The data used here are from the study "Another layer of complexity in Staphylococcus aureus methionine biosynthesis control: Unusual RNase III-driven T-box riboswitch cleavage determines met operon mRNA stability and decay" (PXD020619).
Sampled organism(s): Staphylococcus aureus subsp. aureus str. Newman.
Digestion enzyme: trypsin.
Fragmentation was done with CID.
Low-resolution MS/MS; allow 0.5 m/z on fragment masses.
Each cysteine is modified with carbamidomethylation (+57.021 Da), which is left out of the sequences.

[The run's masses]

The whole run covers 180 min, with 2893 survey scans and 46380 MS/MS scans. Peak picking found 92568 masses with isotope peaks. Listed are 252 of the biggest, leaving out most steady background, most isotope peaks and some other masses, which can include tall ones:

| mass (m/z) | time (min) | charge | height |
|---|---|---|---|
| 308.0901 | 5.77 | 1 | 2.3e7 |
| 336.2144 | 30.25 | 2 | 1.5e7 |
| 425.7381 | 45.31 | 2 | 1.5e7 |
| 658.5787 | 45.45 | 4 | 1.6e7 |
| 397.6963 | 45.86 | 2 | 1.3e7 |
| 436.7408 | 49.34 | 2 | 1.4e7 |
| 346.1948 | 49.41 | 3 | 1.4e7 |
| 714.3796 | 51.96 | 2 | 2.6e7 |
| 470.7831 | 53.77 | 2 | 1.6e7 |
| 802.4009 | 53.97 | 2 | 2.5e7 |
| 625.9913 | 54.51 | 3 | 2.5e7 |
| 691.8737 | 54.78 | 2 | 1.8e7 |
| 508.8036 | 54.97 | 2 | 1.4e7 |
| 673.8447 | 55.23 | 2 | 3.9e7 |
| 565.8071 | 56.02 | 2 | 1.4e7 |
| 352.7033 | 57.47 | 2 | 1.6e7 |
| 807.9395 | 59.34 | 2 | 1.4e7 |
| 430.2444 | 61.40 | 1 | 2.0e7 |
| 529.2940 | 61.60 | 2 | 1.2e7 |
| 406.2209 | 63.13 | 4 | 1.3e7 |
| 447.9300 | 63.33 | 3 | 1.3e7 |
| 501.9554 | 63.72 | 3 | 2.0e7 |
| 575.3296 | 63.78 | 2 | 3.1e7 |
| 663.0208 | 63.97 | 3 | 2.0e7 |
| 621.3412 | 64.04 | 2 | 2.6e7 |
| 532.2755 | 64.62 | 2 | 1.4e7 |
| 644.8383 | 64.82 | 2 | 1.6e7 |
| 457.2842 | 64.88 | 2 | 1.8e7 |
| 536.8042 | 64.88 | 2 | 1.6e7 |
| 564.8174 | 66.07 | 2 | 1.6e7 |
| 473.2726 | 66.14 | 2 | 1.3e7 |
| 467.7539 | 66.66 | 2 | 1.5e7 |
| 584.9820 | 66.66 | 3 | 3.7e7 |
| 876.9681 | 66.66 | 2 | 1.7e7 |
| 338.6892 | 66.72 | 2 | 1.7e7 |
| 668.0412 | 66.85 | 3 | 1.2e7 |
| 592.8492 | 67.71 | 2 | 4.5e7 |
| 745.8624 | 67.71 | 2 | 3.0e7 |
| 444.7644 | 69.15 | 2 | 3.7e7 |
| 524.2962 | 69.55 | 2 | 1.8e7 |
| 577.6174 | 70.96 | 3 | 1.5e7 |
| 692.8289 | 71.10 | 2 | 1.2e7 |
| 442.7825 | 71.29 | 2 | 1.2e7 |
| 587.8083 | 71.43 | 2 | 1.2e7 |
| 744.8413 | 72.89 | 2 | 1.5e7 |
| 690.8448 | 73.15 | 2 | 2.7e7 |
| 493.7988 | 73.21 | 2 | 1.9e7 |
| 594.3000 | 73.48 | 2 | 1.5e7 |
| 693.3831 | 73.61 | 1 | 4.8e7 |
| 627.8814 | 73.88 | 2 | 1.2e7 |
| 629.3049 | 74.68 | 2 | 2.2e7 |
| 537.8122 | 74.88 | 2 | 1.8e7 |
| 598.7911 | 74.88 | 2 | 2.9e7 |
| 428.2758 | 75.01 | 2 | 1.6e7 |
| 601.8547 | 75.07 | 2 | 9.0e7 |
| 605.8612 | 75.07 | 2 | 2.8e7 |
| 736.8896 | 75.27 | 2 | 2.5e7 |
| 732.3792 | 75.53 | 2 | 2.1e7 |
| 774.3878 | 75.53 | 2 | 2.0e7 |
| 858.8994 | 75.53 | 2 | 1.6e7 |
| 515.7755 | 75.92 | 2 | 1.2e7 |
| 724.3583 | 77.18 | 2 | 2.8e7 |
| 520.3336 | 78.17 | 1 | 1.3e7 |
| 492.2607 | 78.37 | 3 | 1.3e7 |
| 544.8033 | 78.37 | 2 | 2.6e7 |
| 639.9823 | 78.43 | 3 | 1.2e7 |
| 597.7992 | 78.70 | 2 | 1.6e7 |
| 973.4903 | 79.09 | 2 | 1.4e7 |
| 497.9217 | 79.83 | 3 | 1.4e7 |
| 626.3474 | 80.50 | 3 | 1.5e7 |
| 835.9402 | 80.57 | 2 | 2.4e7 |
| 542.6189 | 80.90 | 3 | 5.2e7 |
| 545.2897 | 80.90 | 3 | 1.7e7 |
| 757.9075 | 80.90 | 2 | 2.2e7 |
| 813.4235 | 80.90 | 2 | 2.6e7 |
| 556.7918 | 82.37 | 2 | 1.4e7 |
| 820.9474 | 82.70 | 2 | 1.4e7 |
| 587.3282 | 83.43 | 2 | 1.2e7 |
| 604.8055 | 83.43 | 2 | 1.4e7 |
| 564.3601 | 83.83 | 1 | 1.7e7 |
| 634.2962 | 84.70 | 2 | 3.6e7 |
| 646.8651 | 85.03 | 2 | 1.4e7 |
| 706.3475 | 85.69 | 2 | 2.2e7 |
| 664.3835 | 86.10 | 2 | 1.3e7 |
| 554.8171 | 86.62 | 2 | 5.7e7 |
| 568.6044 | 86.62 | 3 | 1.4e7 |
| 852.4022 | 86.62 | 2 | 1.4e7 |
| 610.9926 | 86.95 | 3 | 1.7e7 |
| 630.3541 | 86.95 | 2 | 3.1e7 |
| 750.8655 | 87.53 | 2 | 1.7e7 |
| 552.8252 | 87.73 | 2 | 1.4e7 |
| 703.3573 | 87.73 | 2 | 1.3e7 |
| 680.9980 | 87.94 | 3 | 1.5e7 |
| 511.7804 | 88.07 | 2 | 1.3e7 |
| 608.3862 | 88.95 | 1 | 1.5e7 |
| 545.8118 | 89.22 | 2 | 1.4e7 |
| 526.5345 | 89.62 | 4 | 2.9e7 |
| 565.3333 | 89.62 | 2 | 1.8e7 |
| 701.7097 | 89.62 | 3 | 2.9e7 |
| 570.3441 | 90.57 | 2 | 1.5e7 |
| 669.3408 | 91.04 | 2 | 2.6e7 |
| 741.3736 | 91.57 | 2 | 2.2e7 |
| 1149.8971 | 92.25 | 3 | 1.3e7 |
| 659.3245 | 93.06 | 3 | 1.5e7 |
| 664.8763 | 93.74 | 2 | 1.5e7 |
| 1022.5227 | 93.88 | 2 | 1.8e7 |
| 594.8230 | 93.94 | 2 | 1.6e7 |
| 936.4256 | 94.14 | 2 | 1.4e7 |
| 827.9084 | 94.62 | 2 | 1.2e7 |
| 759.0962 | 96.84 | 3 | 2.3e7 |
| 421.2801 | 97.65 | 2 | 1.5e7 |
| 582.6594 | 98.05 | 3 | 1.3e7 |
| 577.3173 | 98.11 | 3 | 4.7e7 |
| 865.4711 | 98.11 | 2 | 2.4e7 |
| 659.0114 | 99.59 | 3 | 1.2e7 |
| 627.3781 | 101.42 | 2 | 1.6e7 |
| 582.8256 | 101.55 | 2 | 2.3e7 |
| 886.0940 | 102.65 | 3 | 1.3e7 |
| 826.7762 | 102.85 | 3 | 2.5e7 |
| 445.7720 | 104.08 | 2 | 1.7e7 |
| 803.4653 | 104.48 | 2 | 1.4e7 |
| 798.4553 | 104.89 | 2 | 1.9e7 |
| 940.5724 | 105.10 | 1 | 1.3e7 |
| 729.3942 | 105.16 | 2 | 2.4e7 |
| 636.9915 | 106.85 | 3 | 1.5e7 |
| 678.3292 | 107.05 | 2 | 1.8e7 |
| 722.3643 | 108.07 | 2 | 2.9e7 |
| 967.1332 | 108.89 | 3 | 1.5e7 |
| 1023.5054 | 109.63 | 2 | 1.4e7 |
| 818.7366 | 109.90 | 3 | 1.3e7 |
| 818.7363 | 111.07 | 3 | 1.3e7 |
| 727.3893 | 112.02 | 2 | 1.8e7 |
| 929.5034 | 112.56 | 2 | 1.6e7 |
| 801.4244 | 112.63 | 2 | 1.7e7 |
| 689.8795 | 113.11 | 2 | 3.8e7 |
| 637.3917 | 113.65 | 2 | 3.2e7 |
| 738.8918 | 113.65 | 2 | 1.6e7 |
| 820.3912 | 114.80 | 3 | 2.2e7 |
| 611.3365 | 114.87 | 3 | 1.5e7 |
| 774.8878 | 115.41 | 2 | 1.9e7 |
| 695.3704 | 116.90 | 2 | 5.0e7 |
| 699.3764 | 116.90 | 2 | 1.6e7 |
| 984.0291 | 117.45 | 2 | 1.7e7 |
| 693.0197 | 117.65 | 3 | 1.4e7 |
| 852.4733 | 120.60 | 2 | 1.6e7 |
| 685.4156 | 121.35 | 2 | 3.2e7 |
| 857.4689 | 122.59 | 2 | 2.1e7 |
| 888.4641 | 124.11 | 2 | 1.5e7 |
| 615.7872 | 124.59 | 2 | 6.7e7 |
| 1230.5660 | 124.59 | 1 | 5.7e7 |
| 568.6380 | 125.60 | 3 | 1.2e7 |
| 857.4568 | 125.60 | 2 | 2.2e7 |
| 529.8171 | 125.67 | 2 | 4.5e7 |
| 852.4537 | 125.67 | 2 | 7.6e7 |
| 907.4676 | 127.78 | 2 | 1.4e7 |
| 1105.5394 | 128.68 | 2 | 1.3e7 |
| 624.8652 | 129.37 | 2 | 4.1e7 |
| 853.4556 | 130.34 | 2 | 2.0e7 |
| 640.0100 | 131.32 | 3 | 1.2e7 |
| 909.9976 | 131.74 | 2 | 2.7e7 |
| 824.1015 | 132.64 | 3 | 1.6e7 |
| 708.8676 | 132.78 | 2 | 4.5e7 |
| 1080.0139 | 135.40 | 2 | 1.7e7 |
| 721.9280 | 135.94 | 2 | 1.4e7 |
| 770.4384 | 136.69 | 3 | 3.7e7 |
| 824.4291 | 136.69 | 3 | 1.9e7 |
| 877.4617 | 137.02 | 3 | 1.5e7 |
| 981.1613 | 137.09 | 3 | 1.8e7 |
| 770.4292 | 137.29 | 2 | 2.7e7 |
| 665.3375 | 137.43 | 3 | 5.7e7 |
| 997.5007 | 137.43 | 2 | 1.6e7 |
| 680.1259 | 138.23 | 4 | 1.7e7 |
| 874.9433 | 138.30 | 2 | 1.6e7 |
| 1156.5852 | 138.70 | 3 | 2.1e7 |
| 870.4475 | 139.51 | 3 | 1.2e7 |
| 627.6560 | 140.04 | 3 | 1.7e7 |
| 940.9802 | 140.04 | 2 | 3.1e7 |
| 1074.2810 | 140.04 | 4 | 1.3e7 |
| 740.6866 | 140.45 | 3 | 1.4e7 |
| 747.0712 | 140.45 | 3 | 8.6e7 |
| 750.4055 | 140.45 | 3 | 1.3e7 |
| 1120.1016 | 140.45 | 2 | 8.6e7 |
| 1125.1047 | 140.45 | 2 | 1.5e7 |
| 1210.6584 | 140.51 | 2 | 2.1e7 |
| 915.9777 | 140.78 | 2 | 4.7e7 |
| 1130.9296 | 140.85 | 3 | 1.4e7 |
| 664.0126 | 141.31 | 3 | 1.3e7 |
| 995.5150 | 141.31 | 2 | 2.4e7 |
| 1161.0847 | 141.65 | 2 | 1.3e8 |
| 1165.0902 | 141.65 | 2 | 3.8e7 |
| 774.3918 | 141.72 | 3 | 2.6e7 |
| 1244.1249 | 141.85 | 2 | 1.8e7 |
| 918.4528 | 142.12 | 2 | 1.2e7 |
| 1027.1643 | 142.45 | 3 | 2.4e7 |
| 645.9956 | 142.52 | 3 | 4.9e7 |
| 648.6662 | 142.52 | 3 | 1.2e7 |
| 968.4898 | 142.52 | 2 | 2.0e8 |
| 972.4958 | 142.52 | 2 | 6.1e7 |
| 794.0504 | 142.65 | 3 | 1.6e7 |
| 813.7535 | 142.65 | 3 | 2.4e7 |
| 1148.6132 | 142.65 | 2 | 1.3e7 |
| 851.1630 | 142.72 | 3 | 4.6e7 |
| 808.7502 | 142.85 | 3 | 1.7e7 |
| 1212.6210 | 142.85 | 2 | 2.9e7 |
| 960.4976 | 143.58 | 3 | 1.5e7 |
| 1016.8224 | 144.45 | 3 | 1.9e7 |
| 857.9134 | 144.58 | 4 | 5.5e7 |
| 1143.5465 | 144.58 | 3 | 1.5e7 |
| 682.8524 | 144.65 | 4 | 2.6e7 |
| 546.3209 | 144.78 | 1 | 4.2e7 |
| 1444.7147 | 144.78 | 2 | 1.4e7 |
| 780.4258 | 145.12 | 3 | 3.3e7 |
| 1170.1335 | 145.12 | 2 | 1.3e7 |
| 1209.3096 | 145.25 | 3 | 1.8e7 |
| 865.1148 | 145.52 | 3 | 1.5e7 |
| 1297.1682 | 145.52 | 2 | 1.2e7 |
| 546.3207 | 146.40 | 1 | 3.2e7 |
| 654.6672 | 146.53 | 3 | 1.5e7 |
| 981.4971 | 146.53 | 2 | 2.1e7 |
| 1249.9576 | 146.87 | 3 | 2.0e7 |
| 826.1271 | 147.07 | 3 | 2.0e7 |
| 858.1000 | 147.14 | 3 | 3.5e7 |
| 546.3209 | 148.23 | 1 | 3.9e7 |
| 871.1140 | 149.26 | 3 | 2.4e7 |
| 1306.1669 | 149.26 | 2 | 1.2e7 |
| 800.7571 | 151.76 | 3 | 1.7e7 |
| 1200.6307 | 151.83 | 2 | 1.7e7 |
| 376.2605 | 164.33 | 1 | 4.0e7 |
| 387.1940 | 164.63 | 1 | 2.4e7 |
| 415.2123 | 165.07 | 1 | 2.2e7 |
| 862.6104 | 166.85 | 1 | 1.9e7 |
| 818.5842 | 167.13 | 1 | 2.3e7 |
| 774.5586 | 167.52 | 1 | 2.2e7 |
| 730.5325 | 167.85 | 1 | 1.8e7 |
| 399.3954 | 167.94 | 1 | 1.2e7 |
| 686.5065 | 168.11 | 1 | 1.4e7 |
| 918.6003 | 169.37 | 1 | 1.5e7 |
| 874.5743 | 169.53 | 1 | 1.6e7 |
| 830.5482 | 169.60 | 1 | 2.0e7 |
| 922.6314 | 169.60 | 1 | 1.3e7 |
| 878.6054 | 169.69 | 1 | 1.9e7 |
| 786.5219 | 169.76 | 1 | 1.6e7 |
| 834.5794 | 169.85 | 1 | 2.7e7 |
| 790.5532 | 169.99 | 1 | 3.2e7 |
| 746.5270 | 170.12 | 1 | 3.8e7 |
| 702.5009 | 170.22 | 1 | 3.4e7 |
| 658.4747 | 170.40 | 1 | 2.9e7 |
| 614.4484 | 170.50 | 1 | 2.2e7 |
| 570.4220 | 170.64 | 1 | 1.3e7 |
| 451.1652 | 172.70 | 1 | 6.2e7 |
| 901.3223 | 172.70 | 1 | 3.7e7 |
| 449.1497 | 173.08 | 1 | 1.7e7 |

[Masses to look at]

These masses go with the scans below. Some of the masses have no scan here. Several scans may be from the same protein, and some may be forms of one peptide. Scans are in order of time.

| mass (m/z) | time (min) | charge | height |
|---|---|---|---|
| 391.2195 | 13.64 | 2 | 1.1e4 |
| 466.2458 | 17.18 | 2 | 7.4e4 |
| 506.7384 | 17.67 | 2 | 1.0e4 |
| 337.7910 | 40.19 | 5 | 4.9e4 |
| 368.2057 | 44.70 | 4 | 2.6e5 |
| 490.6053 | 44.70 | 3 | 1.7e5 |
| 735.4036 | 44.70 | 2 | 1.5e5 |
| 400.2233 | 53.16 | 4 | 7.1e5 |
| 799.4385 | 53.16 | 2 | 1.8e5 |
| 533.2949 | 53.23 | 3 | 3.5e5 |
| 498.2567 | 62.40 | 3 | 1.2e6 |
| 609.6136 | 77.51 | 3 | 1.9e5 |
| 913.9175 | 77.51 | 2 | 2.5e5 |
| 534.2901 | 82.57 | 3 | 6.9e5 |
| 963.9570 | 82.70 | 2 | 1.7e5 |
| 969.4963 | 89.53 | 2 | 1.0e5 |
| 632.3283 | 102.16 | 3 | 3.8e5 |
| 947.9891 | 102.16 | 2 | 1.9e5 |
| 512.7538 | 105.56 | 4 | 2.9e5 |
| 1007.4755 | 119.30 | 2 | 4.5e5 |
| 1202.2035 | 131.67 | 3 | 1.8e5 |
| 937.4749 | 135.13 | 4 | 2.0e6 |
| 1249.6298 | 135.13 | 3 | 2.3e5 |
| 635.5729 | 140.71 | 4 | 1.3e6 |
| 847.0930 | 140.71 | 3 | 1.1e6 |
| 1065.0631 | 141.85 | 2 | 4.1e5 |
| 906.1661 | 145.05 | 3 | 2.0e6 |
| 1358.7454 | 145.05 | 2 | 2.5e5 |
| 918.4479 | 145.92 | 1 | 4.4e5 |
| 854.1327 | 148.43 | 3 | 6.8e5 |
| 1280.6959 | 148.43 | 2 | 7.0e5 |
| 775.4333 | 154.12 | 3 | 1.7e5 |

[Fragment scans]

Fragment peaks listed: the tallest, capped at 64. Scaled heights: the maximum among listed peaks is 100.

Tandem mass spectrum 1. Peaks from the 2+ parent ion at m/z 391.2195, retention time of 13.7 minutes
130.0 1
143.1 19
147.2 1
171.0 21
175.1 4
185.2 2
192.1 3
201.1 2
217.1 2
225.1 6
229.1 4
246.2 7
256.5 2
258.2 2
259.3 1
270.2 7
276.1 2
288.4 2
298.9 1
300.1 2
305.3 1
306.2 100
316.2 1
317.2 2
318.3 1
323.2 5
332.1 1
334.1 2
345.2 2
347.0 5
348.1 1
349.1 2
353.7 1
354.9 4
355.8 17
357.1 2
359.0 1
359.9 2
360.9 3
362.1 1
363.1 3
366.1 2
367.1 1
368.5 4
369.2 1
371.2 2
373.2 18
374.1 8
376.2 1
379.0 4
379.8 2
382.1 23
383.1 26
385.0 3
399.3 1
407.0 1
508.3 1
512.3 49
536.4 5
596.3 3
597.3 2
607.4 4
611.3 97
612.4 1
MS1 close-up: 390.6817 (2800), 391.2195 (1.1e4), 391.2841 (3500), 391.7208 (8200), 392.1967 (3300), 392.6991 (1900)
Suggested sequence: AVVEHAR
Confidence: 0.99
Competing matches: none close
Explained peaks: {"175.1": "y1", "246.2": "y2", "383.1": "y3", "512.3": "y4", "611.3": "y5", "306.2": "y5^2+", "355.8": "y6^2+", "171.0": "b2", "270.2": "b3", "536.4": "b5", "607.4": "b6", "229.1": "y2-NH3", "143.1": "a2", "382.1": "precursor-H2O^2+", "612.4": "y5 13C"}

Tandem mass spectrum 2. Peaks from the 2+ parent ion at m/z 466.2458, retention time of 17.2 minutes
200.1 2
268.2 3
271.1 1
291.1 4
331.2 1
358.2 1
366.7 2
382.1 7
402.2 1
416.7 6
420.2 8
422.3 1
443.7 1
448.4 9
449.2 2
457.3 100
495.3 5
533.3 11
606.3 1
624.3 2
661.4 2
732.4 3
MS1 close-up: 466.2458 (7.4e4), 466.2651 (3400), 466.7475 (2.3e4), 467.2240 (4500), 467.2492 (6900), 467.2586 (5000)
Suggested sequence: QAAQIEGSK
Confidence: 0.99
Competing matches: none close
Explained peaks: {"291.1": "y3", "420.2": "y4", "533.3": "y5", "732.4": "y7", "200.1": "b2", "382.1": "b4-NH3", "495.3": "b5-NH3", "624.3": "b6-NH3", "457.3": "precursor-H2O^2+"}

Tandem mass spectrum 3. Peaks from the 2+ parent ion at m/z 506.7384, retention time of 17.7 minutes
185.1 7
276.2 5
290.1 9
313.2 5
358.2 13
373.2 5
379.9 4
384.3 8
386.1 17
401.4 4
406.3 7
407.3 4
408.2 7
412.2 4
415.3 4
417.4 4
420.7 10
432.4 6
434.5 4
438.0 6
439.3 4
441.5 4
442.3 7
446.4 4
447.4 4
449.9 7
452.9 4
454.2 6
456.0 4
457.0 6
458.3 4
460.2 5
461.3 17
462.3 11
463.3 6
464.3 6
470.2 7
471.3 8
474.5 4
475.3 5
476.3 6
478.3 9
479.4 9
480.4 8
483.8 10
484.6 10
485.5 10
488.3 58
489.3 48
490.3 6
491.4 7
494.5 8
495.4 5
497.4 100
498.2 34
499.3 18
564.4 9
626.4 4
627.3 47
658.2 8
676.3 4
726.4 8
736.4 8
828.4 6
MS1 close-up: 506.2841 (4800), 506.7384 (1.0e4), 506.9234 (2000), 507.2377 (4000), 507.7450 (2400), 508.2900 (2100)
Suggested sequence: GDNVQDAQR(+10)
Confidence: 0.99
Competing matches: none close
Explained peaks: {"185.1": "y1", "313.2": "y2", "384.3": "y3", "499.3": "y4", "627.3": "y5", "726.4": "y6", "420.7": "y7^2+", "478.3": "y8^2+", "386.1": "b4", "828.4": "b8", "358.2": "a4", "497.4": "precursor-H2O^2+"}

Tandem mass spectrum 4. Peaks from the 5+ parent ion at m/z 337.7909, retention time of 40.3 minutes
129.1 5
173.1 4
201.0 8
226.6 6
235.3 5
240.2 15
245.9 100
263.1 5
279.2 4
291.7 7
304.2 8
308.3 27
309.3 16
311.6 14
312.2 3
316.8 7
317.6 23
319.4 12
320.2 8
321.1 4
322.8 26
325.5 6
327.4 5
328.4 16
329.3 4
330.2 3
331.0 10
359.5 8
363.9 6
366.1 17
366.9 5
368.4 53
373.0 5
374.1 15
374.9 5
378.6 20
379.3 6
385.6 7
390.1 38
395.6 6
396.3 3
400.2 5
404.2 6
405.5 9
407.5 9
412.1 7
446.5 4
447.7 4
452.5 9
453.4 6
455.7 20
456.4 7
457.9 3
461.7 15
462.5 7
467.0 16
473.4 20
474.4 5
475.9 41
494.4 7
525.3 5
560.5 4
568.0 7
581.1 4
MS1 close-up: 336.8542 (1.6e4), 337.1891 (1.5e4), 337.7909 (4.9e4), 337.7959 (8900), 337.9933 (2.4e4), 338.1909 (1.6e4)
Suggested sequence: SKVHVFDHPLIQHK
Confidence: 0.99
Competing matches: none close
Explained peaks: {"525.3": "y4", "368.4": "y6^2+", "452.5": "b4", "407.5": "b7^2+", "475.9": "b8^2+"}

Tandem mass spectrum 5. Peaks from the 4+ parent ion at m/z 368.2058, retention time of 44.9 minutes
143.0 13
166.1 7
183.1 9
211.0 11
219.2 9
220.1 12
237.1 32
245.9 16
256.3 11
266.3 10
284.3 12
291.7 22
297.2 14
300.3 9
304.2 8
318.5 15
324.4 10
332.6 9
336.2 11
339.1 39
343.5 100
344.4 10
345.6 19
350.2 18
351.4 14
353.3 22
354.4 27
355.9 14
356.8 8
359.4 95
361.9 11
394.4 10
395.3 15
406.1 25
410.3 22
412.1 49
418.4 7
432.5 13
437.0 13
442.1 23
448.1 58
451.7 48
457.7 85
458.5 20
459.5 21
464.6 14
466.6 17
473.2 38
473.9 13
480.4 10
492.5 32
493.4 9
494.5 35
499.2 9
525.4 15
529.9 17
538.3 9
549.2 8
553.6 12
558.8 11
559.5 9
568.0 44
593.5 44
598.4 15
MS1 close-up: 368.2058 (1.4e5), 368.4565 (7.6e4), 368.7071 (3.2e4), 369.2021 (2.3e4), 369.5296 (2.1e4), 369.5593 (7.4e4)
Suggested sequence: VHVFDHPLIQHK
Confidence: 0.99
Competing matches: none close
Explained peaks: {"284.3": "y2", "525.4": "y4", "437.0": "y7^2+", "494.5": "y8^2+", "568.0": "y9^2+", "457.7": "y11^3+", "237.1": "b2", "336.2": "b3", "598.4": "b5", "473.2": "b8^2+", "529.9": "b9^2+", "412.1": "y3 or y10^3+"}

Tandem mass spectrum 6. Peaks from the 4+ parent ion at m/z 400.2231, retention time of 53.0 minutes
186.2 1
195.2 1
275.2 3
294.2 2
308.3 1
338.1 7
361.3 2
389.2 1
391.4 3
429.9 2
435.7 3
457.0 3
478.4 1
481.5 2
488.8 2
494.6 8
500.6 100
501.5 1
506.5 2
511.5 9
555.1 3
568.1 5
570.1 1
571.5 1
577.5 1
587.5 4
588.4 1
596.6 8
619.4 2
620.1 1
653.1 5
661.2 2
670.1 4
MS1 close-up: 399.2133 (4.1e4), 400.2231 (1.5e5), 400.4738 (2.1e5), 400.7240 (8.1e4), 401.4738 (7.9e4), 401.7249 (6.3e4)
Suggested sequence: VGHIGLYRDPETLK
Confidence: 0.99
Competing matches: none close
Explained peaks: {"361.3": "y3", "511.5": "y8^2+", "568.1": "y9^2+", "596.6": "y10^2+", "653.1": "y11^2+", "500.6": "y13^3+", "506.5": "b9^2+", "555.1": "b10^2+", "670.1": "b12^2+", "494.6": "y13-H2O^3+"}

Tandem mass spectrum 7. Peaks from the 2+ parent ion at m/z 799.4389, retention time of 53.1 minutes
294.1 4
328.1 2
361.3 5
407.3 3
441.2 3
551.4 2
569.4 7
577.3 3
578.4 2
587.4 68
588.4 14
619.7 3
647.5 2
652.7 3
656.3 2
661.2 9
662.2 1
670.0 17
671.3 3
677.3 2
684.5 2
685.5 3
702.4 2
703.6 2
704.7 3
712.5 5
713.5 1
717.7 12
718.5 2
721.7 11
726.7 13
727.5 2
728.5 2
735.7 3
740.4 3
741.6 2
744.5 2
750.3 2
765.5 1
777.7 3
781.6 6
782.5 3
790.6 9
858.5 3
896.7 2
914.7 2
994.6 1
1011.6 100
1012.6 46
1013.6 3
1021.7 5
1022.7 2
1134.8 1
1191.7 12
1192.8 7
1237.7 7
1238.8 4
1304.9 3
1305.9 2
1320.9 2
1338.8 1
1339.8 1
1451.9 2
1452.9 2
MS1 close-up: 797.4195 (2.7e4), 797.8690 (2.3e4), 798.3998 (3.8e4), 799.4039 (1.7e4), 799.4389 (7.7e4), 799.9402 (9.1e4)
Suggested sequence: VGHIGLYRDPETLK
Confidence: 0.99
Competing matches: none close
Explained peaks: {"361.3": "y3", "587.4": "y5", "702.4": "y6", "858.5": "y7", "1021.7": "y8", "1191.7": "y10", "1304.9": "y11", "721.7": "y12^2+", "294.1": "b3", "407.3": "b4", "577.3": "b6", "740.4": "b7", "1011.6": "b9", "1237.7": "b11", "1338.8": "b12", "670.0": "b12^2+", "1451.9": "b13", "726.7": "b13^2+", "569.4": "y5-H2O", "685.5": "y6-NH3", "994.6": "b9-NH3", "717.7": "b13-H2O^2+", "790.6": "precursor-H2O^2+", "588.4": "y5 13C", "741.6": "b7 13C", "1012.6": "b9 13C", "1022.7": "y8 13C", "1192.8": "y10 13C", "1238.8": "b11 13C", "1305.9": "y11 13C", "1339.8": "b12 13C", "1452.9": "b13 13C"}

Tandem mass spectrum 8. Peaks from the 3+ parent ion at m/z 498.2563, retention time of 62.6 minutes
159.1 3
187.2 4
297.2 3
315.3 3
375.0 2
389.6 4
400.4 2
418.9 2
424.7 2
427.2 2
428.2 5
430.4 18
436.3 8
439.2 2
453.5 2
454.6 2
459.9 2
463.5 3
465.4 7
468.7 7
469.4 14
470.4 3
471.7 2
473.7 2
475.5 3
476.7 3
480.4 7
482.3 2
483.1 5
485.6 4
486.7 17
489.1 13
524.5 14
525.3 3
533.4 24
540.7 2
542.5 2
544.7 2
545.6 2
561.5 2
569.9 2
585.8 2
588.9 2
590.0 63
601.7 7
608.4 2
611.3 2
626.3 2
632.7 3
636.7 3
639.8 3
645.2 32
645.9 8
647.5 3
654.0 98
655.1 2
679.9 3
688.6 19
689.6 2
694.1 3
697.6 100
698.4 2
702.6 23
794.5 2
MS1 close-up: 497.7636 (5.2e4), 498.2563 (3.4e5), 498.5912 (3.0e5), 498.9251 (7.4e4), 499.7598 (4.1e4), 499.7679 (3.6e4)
Suggested sequence: VSQIQSDHLFYR
Confidence: 0.99
Competing matches: none close
Explained peaks: {"469.4": "y7^2+", "533.4": "y8^2+", "590.0": "y9^2+", "654.0": "y10^2+", "436.3": "y10^3+", "697.6": "y11^2+", "187.2": "b2", "315.3": "b3", "428.2": "b4", "524.5": "y8-H2O^2+", "430.4": "y10-H2O^3+", "688.6": "y11-H2O^2+", "297.2": "b3-H2O", "159.1": "a2"}

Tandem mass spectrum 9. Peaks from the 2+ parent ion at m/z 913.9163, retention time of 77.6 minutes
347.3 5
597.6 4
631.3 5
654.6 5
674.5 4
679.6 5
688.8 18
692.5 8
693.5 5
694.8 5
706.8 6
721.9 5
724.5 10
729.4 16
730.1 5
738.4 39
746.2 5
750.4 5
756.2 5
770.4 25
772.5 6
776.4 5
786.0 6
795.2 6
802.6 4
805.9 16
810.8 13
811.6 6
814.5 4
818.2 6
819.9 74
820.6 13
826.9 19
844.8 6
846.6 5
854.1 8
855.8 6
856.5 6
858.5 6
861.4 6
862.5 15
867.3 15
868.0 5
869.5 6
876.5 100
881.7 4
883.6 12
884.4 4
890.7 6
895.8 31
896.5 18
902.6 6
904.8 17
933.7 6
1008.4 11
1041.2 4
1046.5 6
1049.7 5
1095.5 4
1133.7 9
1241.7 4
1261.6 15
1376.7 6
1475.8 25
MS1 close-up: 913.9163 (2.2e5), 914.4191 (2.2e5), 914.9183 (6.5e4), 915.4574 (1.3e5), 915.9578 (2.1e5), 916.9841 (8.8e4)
Suggested sequence: HMLEKEDSYQDVYLG
Confidence: 0.99
Competing matches: none close
Explained peaks: {"883.6": "b7", "1133.7": "b9", "1261.6": "b10", "1376.7": "b11", "688.8": "b11^2+", "1475.8": "b12", "738.4": "b12^2+", "819.9": "b13^2+", "876.5": "b14^2+", "750.4": "b6-H2O", "904.8": "precursor-H2O^2+", "884.4": "b7 13C"}

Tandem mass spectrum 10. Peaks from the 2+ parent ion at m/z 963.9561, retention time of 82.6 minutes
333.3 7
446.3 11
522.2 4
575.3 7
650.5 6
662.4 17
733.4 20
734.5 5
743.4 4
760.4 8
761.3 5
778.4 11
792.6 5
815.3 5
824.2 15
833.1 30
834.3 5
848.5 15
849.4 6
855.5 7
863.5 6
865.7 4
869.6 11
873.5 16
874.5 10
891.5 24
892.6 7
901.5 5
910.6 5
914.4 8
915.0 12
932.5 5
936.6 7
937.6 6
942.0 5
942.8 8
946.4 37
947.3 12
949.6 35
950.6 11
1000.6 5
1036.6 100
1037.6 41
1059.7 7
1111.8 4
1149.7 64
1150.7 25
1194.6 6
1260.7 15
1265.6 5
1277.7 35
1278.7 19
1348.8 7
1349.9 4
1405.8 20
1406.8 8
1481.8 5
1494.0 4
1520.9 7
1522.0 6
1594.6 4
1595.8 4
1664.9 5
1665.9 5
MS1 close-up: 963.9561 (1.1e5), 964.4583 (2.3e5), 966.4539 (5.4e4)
Suggested sequence: VYGSDGAQLSTDASELASR
Confidence: 0.99
Competing matches: none close
Explained peaks: {"333.3": "y3", "446.3": "y4", "662.4": "y6", "733.4": "y7", "848.5": "y8", "949.6": "y9", "1036.6": "y10", "1149.7": "y11", "1277.7": "y12", "1348.8": "y13", "1405.8": "y14", "1520.9": "y15", "1664.9": "y17", "833.1": "y17^2+", "522.2": "b5", "778.4": "b8", "891.5": "b9", "1194.6": "b12", "1265.6": "b13", "1481.8": "b15", "1665.9": "b17", "932.5": "y9-NH3", "1260.7": "y12-NH3", "824.2": "y17-H2O^2+", "760.4": "b8-H2O", "873.5": "b9-H2O", "863.5": "a9", "734.5": "y7 13C", "849.4": "y8 13C", "892.6": "b9 13C", "950.6": "y9 13C", "1037.6": "y10 13C", "1150.7": "y11 13C", "1278.7": "y12 13C", "1349.9": "y13 13C", "1406.8": "y14 13C", "1522.0": "y15 13C"}

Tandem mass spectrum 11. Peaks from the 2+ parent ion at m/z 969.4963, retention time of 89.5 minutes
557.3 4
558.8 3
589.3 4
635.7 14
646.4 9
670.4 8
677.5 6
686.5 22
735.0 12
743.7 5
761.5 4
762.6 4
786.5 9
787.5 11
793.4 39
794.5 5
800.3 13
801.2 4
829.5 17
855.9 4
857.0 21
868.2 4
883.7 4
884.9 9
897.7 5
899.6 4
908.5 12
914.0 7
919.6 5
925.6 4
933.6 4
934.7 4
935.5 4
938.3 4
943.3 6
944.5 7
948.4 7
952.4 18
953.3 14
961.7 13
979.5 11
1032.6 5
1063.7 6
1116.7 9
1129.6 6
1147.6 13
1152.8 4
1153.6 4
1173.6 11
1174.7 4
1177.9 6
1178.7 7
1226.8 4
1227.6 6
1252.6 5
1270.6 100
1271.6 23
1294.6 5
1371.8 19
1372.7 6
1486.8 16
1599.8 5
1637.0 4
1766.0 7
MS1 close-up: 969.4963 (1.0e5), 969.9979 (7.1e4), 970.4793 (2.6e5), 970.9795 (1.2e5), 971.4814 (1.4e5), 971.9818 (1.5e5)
Suggested sequence: GFKVETVDYLPGDEAGIK
Confidence: 0.60
Competing matches: anything else, 0.40
Explained peaks: {"786.5": "y8", "899.6": "y9", "589.3": "y11^2+", "761.5": "b7", "1152.8": "b10"}

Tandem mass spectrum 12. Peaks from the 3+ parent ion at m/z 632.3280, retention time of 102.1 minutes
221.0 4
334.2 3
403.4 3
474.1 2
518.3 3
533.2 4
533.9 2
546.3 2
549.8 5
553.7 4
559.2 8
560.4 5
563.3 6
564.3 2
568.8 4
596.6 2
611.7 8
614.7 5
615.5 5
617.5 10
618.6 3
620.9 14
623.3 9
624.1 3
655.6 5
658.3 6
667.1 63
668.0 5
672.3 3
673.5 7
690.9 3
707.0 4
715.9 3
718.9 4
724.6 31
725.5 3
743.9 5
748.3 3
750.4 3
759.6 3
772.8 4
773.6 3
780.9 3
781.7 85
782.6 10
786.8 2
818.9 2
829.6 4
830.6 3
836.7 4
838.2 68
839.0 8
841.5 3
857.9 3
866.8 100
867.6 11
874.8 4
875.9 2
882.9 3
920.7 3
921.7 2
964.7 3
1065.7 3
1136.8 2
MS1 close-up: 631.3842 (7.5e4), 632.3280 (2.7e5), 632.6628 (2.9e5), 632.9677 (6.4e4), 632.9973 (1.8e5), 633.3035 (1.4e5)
Suggested sequence: YGLNDPVATQYLHYLK
Confidence: 0.99
Competing matches: none close
Explained peaks: {"673.5": "y5", "964.7": "y7", "1065.7": "y8", "1136.8": "y9", "568.8": "y9^2+", "667.1": "y11^2+", "724.6": "y12^2+", "781.7": "y13^2+", "838.2": "y14^2+", "559.2": "y14^3+", "866.8": "y15^2+", "221.0": "b2", "334.2": "b3", "563.3": "b5", "759.6": "b7", "546.3": "b5-NH3", "564.3": "b5 13C"}

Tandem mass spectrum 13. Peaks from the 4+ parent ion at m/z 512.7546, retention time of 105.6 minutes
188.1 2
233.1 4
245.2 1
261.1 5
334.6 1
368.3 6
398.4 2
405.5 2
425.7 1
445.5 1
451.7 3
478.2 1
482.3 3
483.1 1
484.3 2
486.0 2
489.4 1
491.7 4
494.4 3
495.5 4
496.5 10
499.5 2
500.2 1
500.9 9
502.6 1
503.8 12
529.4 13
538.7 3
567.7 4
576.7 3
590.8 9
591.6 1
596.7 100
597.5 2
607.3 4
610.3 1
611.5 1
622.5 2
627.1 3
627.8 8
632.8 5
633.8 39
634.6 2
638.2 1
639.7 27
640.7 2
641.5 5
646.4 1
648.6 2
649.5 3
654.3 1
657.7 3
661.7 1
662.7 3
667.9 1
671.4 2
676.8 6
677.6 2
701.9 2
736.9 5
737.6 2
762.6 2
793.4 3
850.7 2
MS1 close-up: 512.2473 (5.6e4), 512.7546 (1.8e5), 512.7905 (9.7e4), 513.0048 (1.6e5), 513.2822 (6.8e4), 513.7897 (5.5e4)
Suggested sequence: MESDLMQHIIDLDEGK(+8)R(+10)
Confidence: 0.99
Competing matches: none close
Explained peaks: {"622.5": "y5", "368.3": "y6^2+", "482.3": "y8^2+", "538.7": "y9^2+", "607.3": "y10^2+", "671.4": "y11^2+", "736.9": "y12^2+", "793.4": "y13^2+", "529.4": "y13^3+", "596.7": "y15^3+", "639.7": "y16^3+", "261.1": "b2", "633.8": "y16-H2O^3+", "233.1": "a2", "590.8": "b10-H2O^2+ or y15-H2O^3+"}

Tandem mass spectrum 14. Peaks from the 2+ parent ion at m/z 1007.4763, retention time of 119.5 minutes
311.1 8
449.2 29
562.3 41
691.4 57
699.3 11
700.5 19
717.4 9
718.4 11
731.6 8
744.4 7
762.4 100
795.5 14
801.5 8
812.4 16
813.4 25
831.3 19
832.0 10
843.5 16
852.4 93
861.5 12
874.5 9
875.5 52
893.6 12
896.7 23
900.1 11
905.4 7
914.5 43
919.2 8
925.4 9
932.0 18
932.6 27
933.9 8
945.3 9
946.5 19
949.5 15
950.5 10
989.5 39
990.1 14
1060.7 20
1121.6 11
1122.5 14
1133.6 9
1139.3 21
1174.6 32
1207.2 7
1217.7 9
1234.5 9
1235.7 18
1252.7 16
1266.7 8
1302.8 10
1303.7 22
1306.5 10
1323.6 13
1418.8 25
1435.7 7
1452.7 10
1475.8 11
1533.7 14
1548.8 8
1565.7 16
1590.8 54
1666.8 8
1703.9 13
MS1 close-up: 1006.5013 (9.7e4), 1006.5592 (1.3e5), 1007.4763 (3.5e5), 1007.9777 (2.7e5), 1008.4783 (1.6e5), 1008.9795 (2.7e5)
Suggested sequence: FYIGDDENNALAEITYR(+10)
Confidence: 0.99
Competing matches: none close
Explained peaks: {"449.2": "y3", "562.3": "y4", "691.4": "y5", "762.4": "y6", "875.5": "y7", "946.5": "y8", "1060.7": "y9", "1174.6": "y10", "1303.7": "y11", "1418.8": "y12", "1533.7": "y13", "1590.8": "y14", "1703.9": "y15", "852.4": "y15^2+", "933.9": "y16^2+", "311.1": "b2", "1323.6": "b12", "1452.7": "b13", "1565.7": "b14", "1666.8": "b15", "744.4": "y6-H2O", "1122.5": "b10-NH3", "1234.5": "b11-H2O", "1306.5": "b12-NH3", "1435.7": "b13-NH3", "1548.8": "b14-NH3", "812.4": "a7"}

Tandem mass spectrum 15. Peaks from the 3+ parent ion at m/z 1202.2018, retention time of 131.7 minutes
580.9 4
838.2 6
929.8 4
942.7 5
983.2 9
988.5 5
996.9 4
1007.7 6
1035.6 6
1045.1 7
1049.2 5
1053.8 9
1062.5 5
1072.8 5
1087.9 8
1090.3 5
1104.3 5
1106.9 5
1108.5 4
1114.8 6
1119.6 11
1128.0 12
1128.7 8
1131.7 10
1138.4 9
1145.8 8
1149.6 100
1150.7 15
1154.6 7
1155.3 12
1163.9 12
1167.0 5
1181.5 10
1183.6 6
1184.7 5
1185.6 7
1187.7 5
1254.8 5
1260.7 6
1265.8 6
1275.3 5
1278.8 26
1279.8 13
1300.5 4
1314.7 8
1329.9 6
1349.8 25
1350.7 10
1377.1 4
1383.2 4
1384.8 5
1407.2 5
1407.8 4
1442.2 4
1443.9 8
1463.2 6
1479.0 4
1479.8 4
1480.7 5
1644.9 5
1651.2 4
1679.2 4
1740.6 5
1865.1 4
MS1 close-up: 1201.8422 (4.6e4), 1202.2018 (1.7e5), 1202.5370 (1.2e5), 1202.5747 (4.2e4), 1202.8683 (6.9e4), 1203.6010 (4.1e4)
Suggested sequence: GSLDLENKETNIQEYEEMMAEPNFWDNQTK selected as M+1
Confidence: 0.90
Competing matches: none close
Explained peaks: {"1149.6": "y9", "1278.8": "y10", "1349.8": "y11", "1480.7": "y12", "1145.8": "y18^2+", "1314.7": "b12", "1128.0": "b19^2+", "1163.9": "b20^2+", "1035.6": "y8-NH3", "1131.7": "y9-H2O", "1260.7": "y10-H2O", "1053.8": "b18-H2O^2+", "1150.7": "y9 13C", "1279.8": "y10 13C", "1350.7": "y11 13C"}

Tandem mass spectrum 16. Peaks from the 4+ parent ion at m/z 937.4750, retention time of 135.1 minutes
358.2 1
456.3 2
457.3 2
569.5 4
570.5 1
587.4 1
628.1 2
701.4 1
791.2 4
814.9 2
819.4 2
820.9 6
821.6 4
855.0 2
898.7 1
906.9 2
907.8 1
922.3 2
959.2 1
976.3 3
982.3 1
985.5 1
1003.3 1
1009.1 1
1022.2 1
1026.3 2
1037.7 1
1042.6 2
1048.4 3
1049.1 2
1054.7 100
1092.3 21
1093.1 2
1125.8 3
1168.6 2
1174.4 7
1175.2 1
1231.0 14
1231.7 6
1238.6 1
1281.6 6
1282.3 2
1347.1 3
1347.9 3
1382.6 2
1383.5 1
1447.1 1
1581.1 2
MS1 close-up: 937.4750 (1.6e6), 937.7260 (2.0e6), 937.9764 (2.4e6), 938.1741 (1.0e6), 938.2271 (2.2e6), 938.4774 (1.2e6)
Suggested sequence: QVFVIPGNEAMTPIAEVHTEISEPDHQAILDFAK
Confidence: 0.90
Competing matches: none close
Explained peaks: {"1042.6": "y9", "976.3": "y17^2+", "1125.8": "y20^2+", "1231.0": "y22^2+", "820.9": "y22^3+", "1281.6": "y23^2+", "1347.1": "y24^2+", "1054.7": "y29^3+", "1092.3": "y30^3+", "456.3": "b4-H2O", "457.3": "b4-NH3", "569.5": "b5-H2O", "1168.6": "b11-H2O", "570.5": "b5-H2O 13C"}

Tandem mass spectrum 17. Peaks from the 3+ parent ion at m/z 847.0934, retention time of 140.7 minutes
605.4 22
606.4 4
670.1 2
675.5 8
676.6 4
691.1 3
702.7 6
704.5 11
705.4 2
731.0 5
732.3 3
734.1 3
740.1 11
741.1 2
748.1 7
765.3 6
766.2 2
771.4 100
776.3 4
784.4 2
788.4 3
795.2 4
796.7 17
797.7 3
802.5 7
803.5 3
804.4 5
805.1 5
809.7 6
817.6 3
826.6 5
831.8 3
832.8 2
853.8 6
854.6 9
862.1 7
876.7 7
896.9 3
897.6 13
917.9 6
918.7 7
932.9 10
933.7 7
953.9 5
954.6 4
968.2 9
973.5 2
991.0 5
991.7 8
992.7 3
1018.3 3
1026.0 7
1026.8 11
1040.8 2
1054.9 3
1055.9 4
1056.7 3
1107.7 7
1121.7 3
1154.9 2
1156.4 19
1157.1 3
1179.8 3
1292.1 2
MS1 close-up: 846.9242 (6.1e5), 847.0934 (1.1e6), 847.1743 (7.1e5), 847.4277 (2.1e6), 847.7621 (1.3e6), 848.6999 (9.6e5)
Suggested sequence: LDPYWLYHLYDKDIVPFEGR
Confidence: 0.99
Competing matches: none close
Explained peaks: {"605.4": "y5", "704.5": "y6", "817.6": "y7", "1156.4": "y18^2+", "771.4": "y18^3+", "675.5": "b5", "968.2": "b15^2+", "932.9": "y8 or y15^2+", "606.4": "y5 13C", "676.6": "b5 13C", "705.4": "y6 13C"}

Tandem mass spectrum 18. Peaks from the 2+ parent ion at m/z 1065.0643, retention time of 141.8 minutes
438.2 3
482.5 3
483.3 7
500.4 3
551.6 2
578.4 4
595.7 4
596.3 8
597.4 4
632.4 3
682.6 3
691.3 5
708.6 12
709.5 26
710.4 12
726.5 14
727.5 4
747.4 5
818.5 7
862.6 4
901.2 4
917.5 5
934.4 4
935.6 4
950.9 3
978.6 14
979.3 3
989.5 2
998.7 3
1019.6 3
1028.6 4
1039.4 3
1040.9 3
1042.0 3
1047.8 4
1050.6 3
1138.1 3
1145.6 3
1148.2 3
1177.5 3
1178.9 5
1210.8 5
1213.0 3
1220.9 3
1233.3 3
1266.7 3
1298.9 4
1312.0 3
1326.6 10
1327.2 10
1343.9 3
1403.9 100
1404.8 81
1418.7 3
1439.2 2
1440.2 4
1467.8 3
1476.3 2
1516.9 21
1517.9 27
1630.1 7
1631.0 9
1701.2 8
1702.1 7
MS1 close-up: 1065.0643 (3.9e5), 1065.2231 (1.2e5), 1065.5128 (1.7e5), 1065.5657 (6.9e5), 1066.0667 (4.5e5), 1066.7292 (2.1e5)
Suggested sequence: NSGGIALLPEFIVADELENK
Confidence: 0.99
Competing matches: none close
Explained peaks: {"632.4": "y5", "747.4": "y6", "818.5": "y7", "917.5": "y8", "1403.9": "y12", "1516.9": "y13", "1630.1": "y14", "1701.2": "y15", "500.4": "b6", "726.5": "b8", "1312.0": "b13", "482.5": "b6-H2O", "483.3": "b6-NH3", "596.3": "b7-NH3", "708.6": "b8-H2O", "709.5": "b8-NH3", "597.4": "b7-NH3 13C", "710.4": "b8-NH3 13C", "727.5": "b8 13C", "1404.8": "y12 13C", "1631.0": "y14 13C", "1702.1": "y15 13C"}

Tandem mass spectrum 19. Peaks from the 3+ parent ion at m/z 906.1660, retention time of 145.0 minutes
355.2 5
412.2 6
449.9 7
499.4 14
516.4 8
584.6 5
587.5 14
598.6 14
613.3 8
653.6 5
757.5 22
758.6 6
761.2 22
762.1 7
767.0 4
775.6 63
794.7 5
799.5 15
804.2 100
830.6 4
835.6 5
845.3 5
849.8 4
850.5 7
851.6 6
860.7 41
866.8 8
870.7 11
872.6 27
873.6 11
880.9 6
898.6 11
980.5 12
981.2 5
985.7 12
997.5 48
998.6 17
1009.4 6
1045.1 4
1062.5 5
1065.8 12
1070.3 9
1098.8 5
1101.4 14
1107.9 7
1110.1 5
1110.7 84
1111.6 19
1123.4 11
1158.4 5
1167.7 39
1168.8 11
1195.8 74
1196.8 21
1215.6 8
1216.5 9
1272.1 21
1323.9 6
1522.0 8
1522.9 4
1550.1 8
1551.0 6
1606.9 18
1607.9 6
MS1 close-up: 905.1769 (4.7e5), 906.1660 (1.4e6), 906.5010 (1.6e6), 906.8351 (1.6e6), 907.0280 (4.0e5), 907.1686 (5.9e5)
Suggested sequence: RQNVDWVVIGPEQPLIDGLADILR
Confidence: 0.99
Competing matches: none close
Explained peaks: {"516.4": "y4", "587.5": "y5", "757.5": "y7", "872.6": "y8", "985.7": "y9", "1098.8": "y10", "1195.8": "y11", "598.6": "y11^2+", "1323.9": "y12", "1550.1": "y14", "775.6": "y14^2+", "1606.9": "y15", "804.2": "y15^2+", "860.7": "y16^2+", "1110.1": "y20^2+", "1216.5": "y22^2+", "613.3": "b5", "799.5": "b6", "898.6": "b7", "449.9": "b7^2+", "997.5": "b8", "1110.7": "b9", "1167.7": "b10", "584.6": "b10^2+", "1522.0": "b13", "761.2": "b13^2+", "866.8": "b15^2+", "1009.4": "b18^2+", "1065.8": "b19^2+", "1215.6": "b22^2+", "653.6": "y12-H2O^2+", "499.4": "y4-NH3 or b8^2+", "980.5": "b17^2+ or b8-NH3", "1101.4": "b20^2+ or y20-H2O^2+", "1272.1": "b23^2+ or y23-H2O^2+", "758.6": "y7 13C", "873.6": "y8 13C", "998.6": "b8 13C", "1111.6": "b9 13C", "1168.8": "b10 13C", "1196.8": "y11 13C", "1522.9": "b13 13C", "1551.0": "y14 13C", "1607.9": "y15 13C"}

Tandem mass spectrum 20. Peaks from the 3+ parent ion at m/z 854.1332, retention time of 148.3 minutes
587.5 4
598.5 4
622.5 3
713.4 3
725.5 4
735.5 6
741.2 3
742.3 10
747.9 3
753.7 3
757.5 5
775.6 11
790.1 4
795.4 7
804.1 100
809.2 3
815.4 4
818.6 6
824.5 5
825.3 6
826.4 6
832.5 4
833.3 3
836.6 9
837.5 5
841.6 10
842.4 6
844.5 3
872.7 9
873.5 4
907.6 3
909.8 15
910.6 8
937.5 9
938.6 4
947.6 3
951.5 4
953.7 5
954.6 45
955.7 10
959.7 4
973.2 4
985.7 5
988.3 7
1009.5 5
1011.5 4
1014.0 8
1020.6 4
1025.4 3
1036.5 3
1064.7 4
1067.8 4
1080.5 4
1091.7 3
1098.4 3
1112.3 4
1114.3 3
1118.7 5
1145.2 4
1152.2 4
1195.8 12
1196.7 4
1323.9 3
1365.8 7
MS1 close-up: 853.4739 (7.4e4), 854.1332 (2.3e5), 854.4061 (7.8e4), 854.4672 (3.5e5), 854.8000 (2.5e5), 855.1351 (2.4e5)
Against scan 19, this peptide measures about 156.10 Da lighter. Recurring here: that scan's y7, y8, y9, y11, y11^2+, y12, y14^2+ and y15^2+. Moved by the same mass: that scan's b7 to 742.3 (b6 here), b8 to 841.6 (b7 here), b9 to 954.6 (b8 here), b10 to 1011.5 (b9 here), b13 to 1365.8 (b12 here).
Suggested sequence: QNVDWVVIGPEQPLIDGLADILR
Confidence: 0.99
Competing matches: none close
Explained peaks: {"587.5": "y5", "757.5": "y7", "872.7": "y8", "985.7": "y9", "1195.8": "y11", "598.5": "y11^2+", "1323.9": "y12", "775.6": "y14^2+", "804.1": "y15^2+", "909.8": "y17^2+", "959.7": "y18^2+", "742.3": "b6", "841.6": "b7", "954.6": "b8", "1011.5": "b9", "1365.8": "b12", "937.5": "b8-NH3", "1014.0": "b19-H2O^2+", "842.4": "b7 13C", "873.5": "y8 13C", "938.6": "b8-NH3 13C", "955.7": "b8 13C", "1196.7": "y11 13C"}

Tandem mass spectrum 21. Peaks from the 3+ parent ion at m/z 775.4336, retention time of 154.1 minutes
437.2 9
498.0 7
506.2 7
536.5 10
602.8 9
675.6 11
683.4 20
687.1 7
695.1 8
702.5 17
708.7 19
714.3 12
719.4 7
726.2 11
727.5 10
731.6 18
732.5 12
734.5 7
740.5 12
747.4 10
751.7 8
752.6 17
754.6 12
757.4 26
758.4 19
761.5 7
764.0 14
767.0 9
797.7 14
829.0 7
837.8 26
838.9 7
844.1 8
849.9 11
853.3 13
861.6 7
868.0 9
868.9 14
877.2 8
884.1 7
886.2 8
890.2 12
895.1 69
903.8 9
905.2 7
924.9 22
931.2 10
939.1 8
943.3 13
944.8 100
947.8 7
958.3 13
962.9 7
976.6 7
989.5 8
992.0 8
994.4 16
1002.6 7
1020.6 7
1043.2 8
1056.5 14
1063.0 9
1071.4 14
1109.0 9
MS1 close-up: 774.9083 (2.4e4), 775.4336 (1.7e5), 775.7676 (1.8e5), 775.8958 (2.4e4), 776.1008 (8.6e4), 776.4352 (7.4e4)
Suggested sequence: (pyro)-QIIVVDPMLATGASAIEAITSLK
Confidence: 0.60
Competing matches: anything else, 0.40
Explained peaks: {"761.5": "y7", "895.1": "y18^2+", "944.8": "y19^2+", "994.4": "y20^2+", "437.2": "b4", "536.5": "b5", "726.2": "b15^2+", "939.1": "b19^2+", "989.5": "b20^2+", "861.6": "b8-H2O", "837.8": "y17^2+ or b17-H2O^2+"}

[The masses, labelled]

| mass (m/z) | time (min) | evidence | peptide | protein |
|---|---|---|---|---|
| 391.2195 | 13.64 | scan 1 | AVVEHAR | Acetyltransferase, GNAT family protein (A0A0H3KAG0) |
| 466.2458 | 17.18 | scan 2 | QAAQIEGSK | purD |
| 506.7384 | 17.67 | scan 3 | GDNVQDAQR(+10) | purD |
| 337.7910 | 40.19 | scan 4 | SKVHVFDHPLIQHK | upp |
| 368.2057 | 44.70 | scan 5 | VHVFDHPLIQHK | upp |
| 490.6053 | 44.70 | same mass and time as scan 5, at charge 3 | VHVFDHPLIQHK | upp |
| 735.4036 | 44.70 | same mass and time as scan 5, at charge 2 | VHVFDHPLIQHK | upp |
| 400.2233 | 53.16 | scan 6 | VGHIGLYRDPETLK | upp |
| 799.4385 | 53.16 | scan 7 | VGHIGLYRDPETLK | upp |
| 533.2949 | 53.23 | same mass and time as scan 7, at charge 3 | VGHIGLYRDPETLK | upp |
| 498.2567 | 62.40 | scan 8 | VSQIQSDHLFYR | purD |
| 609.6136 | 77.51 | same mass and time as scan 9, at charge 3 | HMLEKEDSYQDVYLG | Acetyltransferase, GNAT family protein (A0A0H3KAG0) |
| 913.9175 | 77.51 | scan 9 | HMLEKEDSYQDVYLG | Acetyltransferase, GNAT family protein (A0A0H3KAG0) |
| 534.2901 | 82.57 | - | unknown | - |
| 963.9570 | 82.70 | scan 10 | VYGSDGAQLSTDASELASR | pgcA |
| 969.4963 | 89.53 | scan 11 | GFKVETVDYLPGDEAGIK (uncertain) | prfB, if the peptide is right |
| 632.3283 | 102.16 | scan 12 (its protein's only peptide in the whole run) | YGLNDPVATQYLHYLK | Oligopeptide transport system permease protein (A0A0H3KFE0) (rests on one peptide) |
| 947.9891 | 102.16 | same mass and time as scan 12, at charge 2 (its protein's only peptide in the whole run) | YGLNDPVATQYLHYLK | Oligopeptide transport system permease protein (A0A0H3KFE0) (rests on one peptide) |
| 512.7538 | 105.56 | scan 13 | MESDLMQHIIDLDEGK(+8)R(+10) | purD |
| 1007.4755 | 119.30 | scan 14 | FYIGDDENNALAEITYR(+10) | Acetyltransferase, GNAT family protein (A0A0H3KAG0) |
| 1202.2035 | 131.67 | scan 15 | GSLDLENKETNIQEYEEMMAEPNFWDNQTK selected as M+1 | prfB |
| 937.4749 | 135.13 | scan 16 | QVFVIPGNEAMTPIAEVHTEISEPDHQAILDFAK | a variant or close relative of purD |
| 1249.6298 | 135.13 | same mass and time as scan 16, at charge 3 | QVFVIPGNEAMTPIAEVHTEISEPDHQAILDFAK | a variant or close relative of purD |
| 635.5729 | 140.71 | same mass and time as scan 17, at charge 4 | LDPYWLYHLYDKDIVPFEGR | femB |
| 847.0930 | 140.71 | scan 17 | LDPYWLYHLYDKDIVPFEGR | femB |
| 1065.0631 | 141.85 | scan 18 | NSGGIALLPEFIVADELENK | LysR family regulatory protein (A0A0H3KD85) |
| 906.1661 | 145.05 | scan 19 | RQNVDWVVIGPEQPLIDGLADILR | a variant or close relative of purD |
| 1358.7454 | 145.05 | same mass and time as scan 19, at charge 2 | RQNVDWVVIGPEQPLIDGLADILR | a variant or close relative of purD |
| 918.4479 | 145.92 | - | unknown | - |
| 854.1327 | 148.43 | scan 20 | QNVDWVVIGPEQPLIDGLADILR | purD |
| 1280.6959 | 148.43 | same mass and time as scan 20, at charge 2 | QNVDWVVIGPEQPLIDGLADILR | purD |
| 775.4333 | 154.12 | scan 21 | (pyro)-QIIVVDPMLATGASAIEAITSLK (uncertain) | upp, if the peptide is right |

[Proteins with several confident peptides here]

- Scans 1, 9 and 14: 3 peptides of Acetyltransferase, GNAT family protein (NWMN_2419, A0A0H3KAG0). These scans cover residues 16-32, 62-68 and 83-97 of its 97 residues.
- Scans 2, 3, 8, 13, 16, 19 and 20: 7 peptides of Phosphoribosylamine--glycine ligase (purD, P65895) or of its close relatives.
- Scans 4, 5, 6 and 7: 3 peptides of Uracil phosphoribosyltransferase (upp, A6QIV6). These scans cover residues 2-15 and 97-110 of its 209 residues. Scan 21 may belong here too.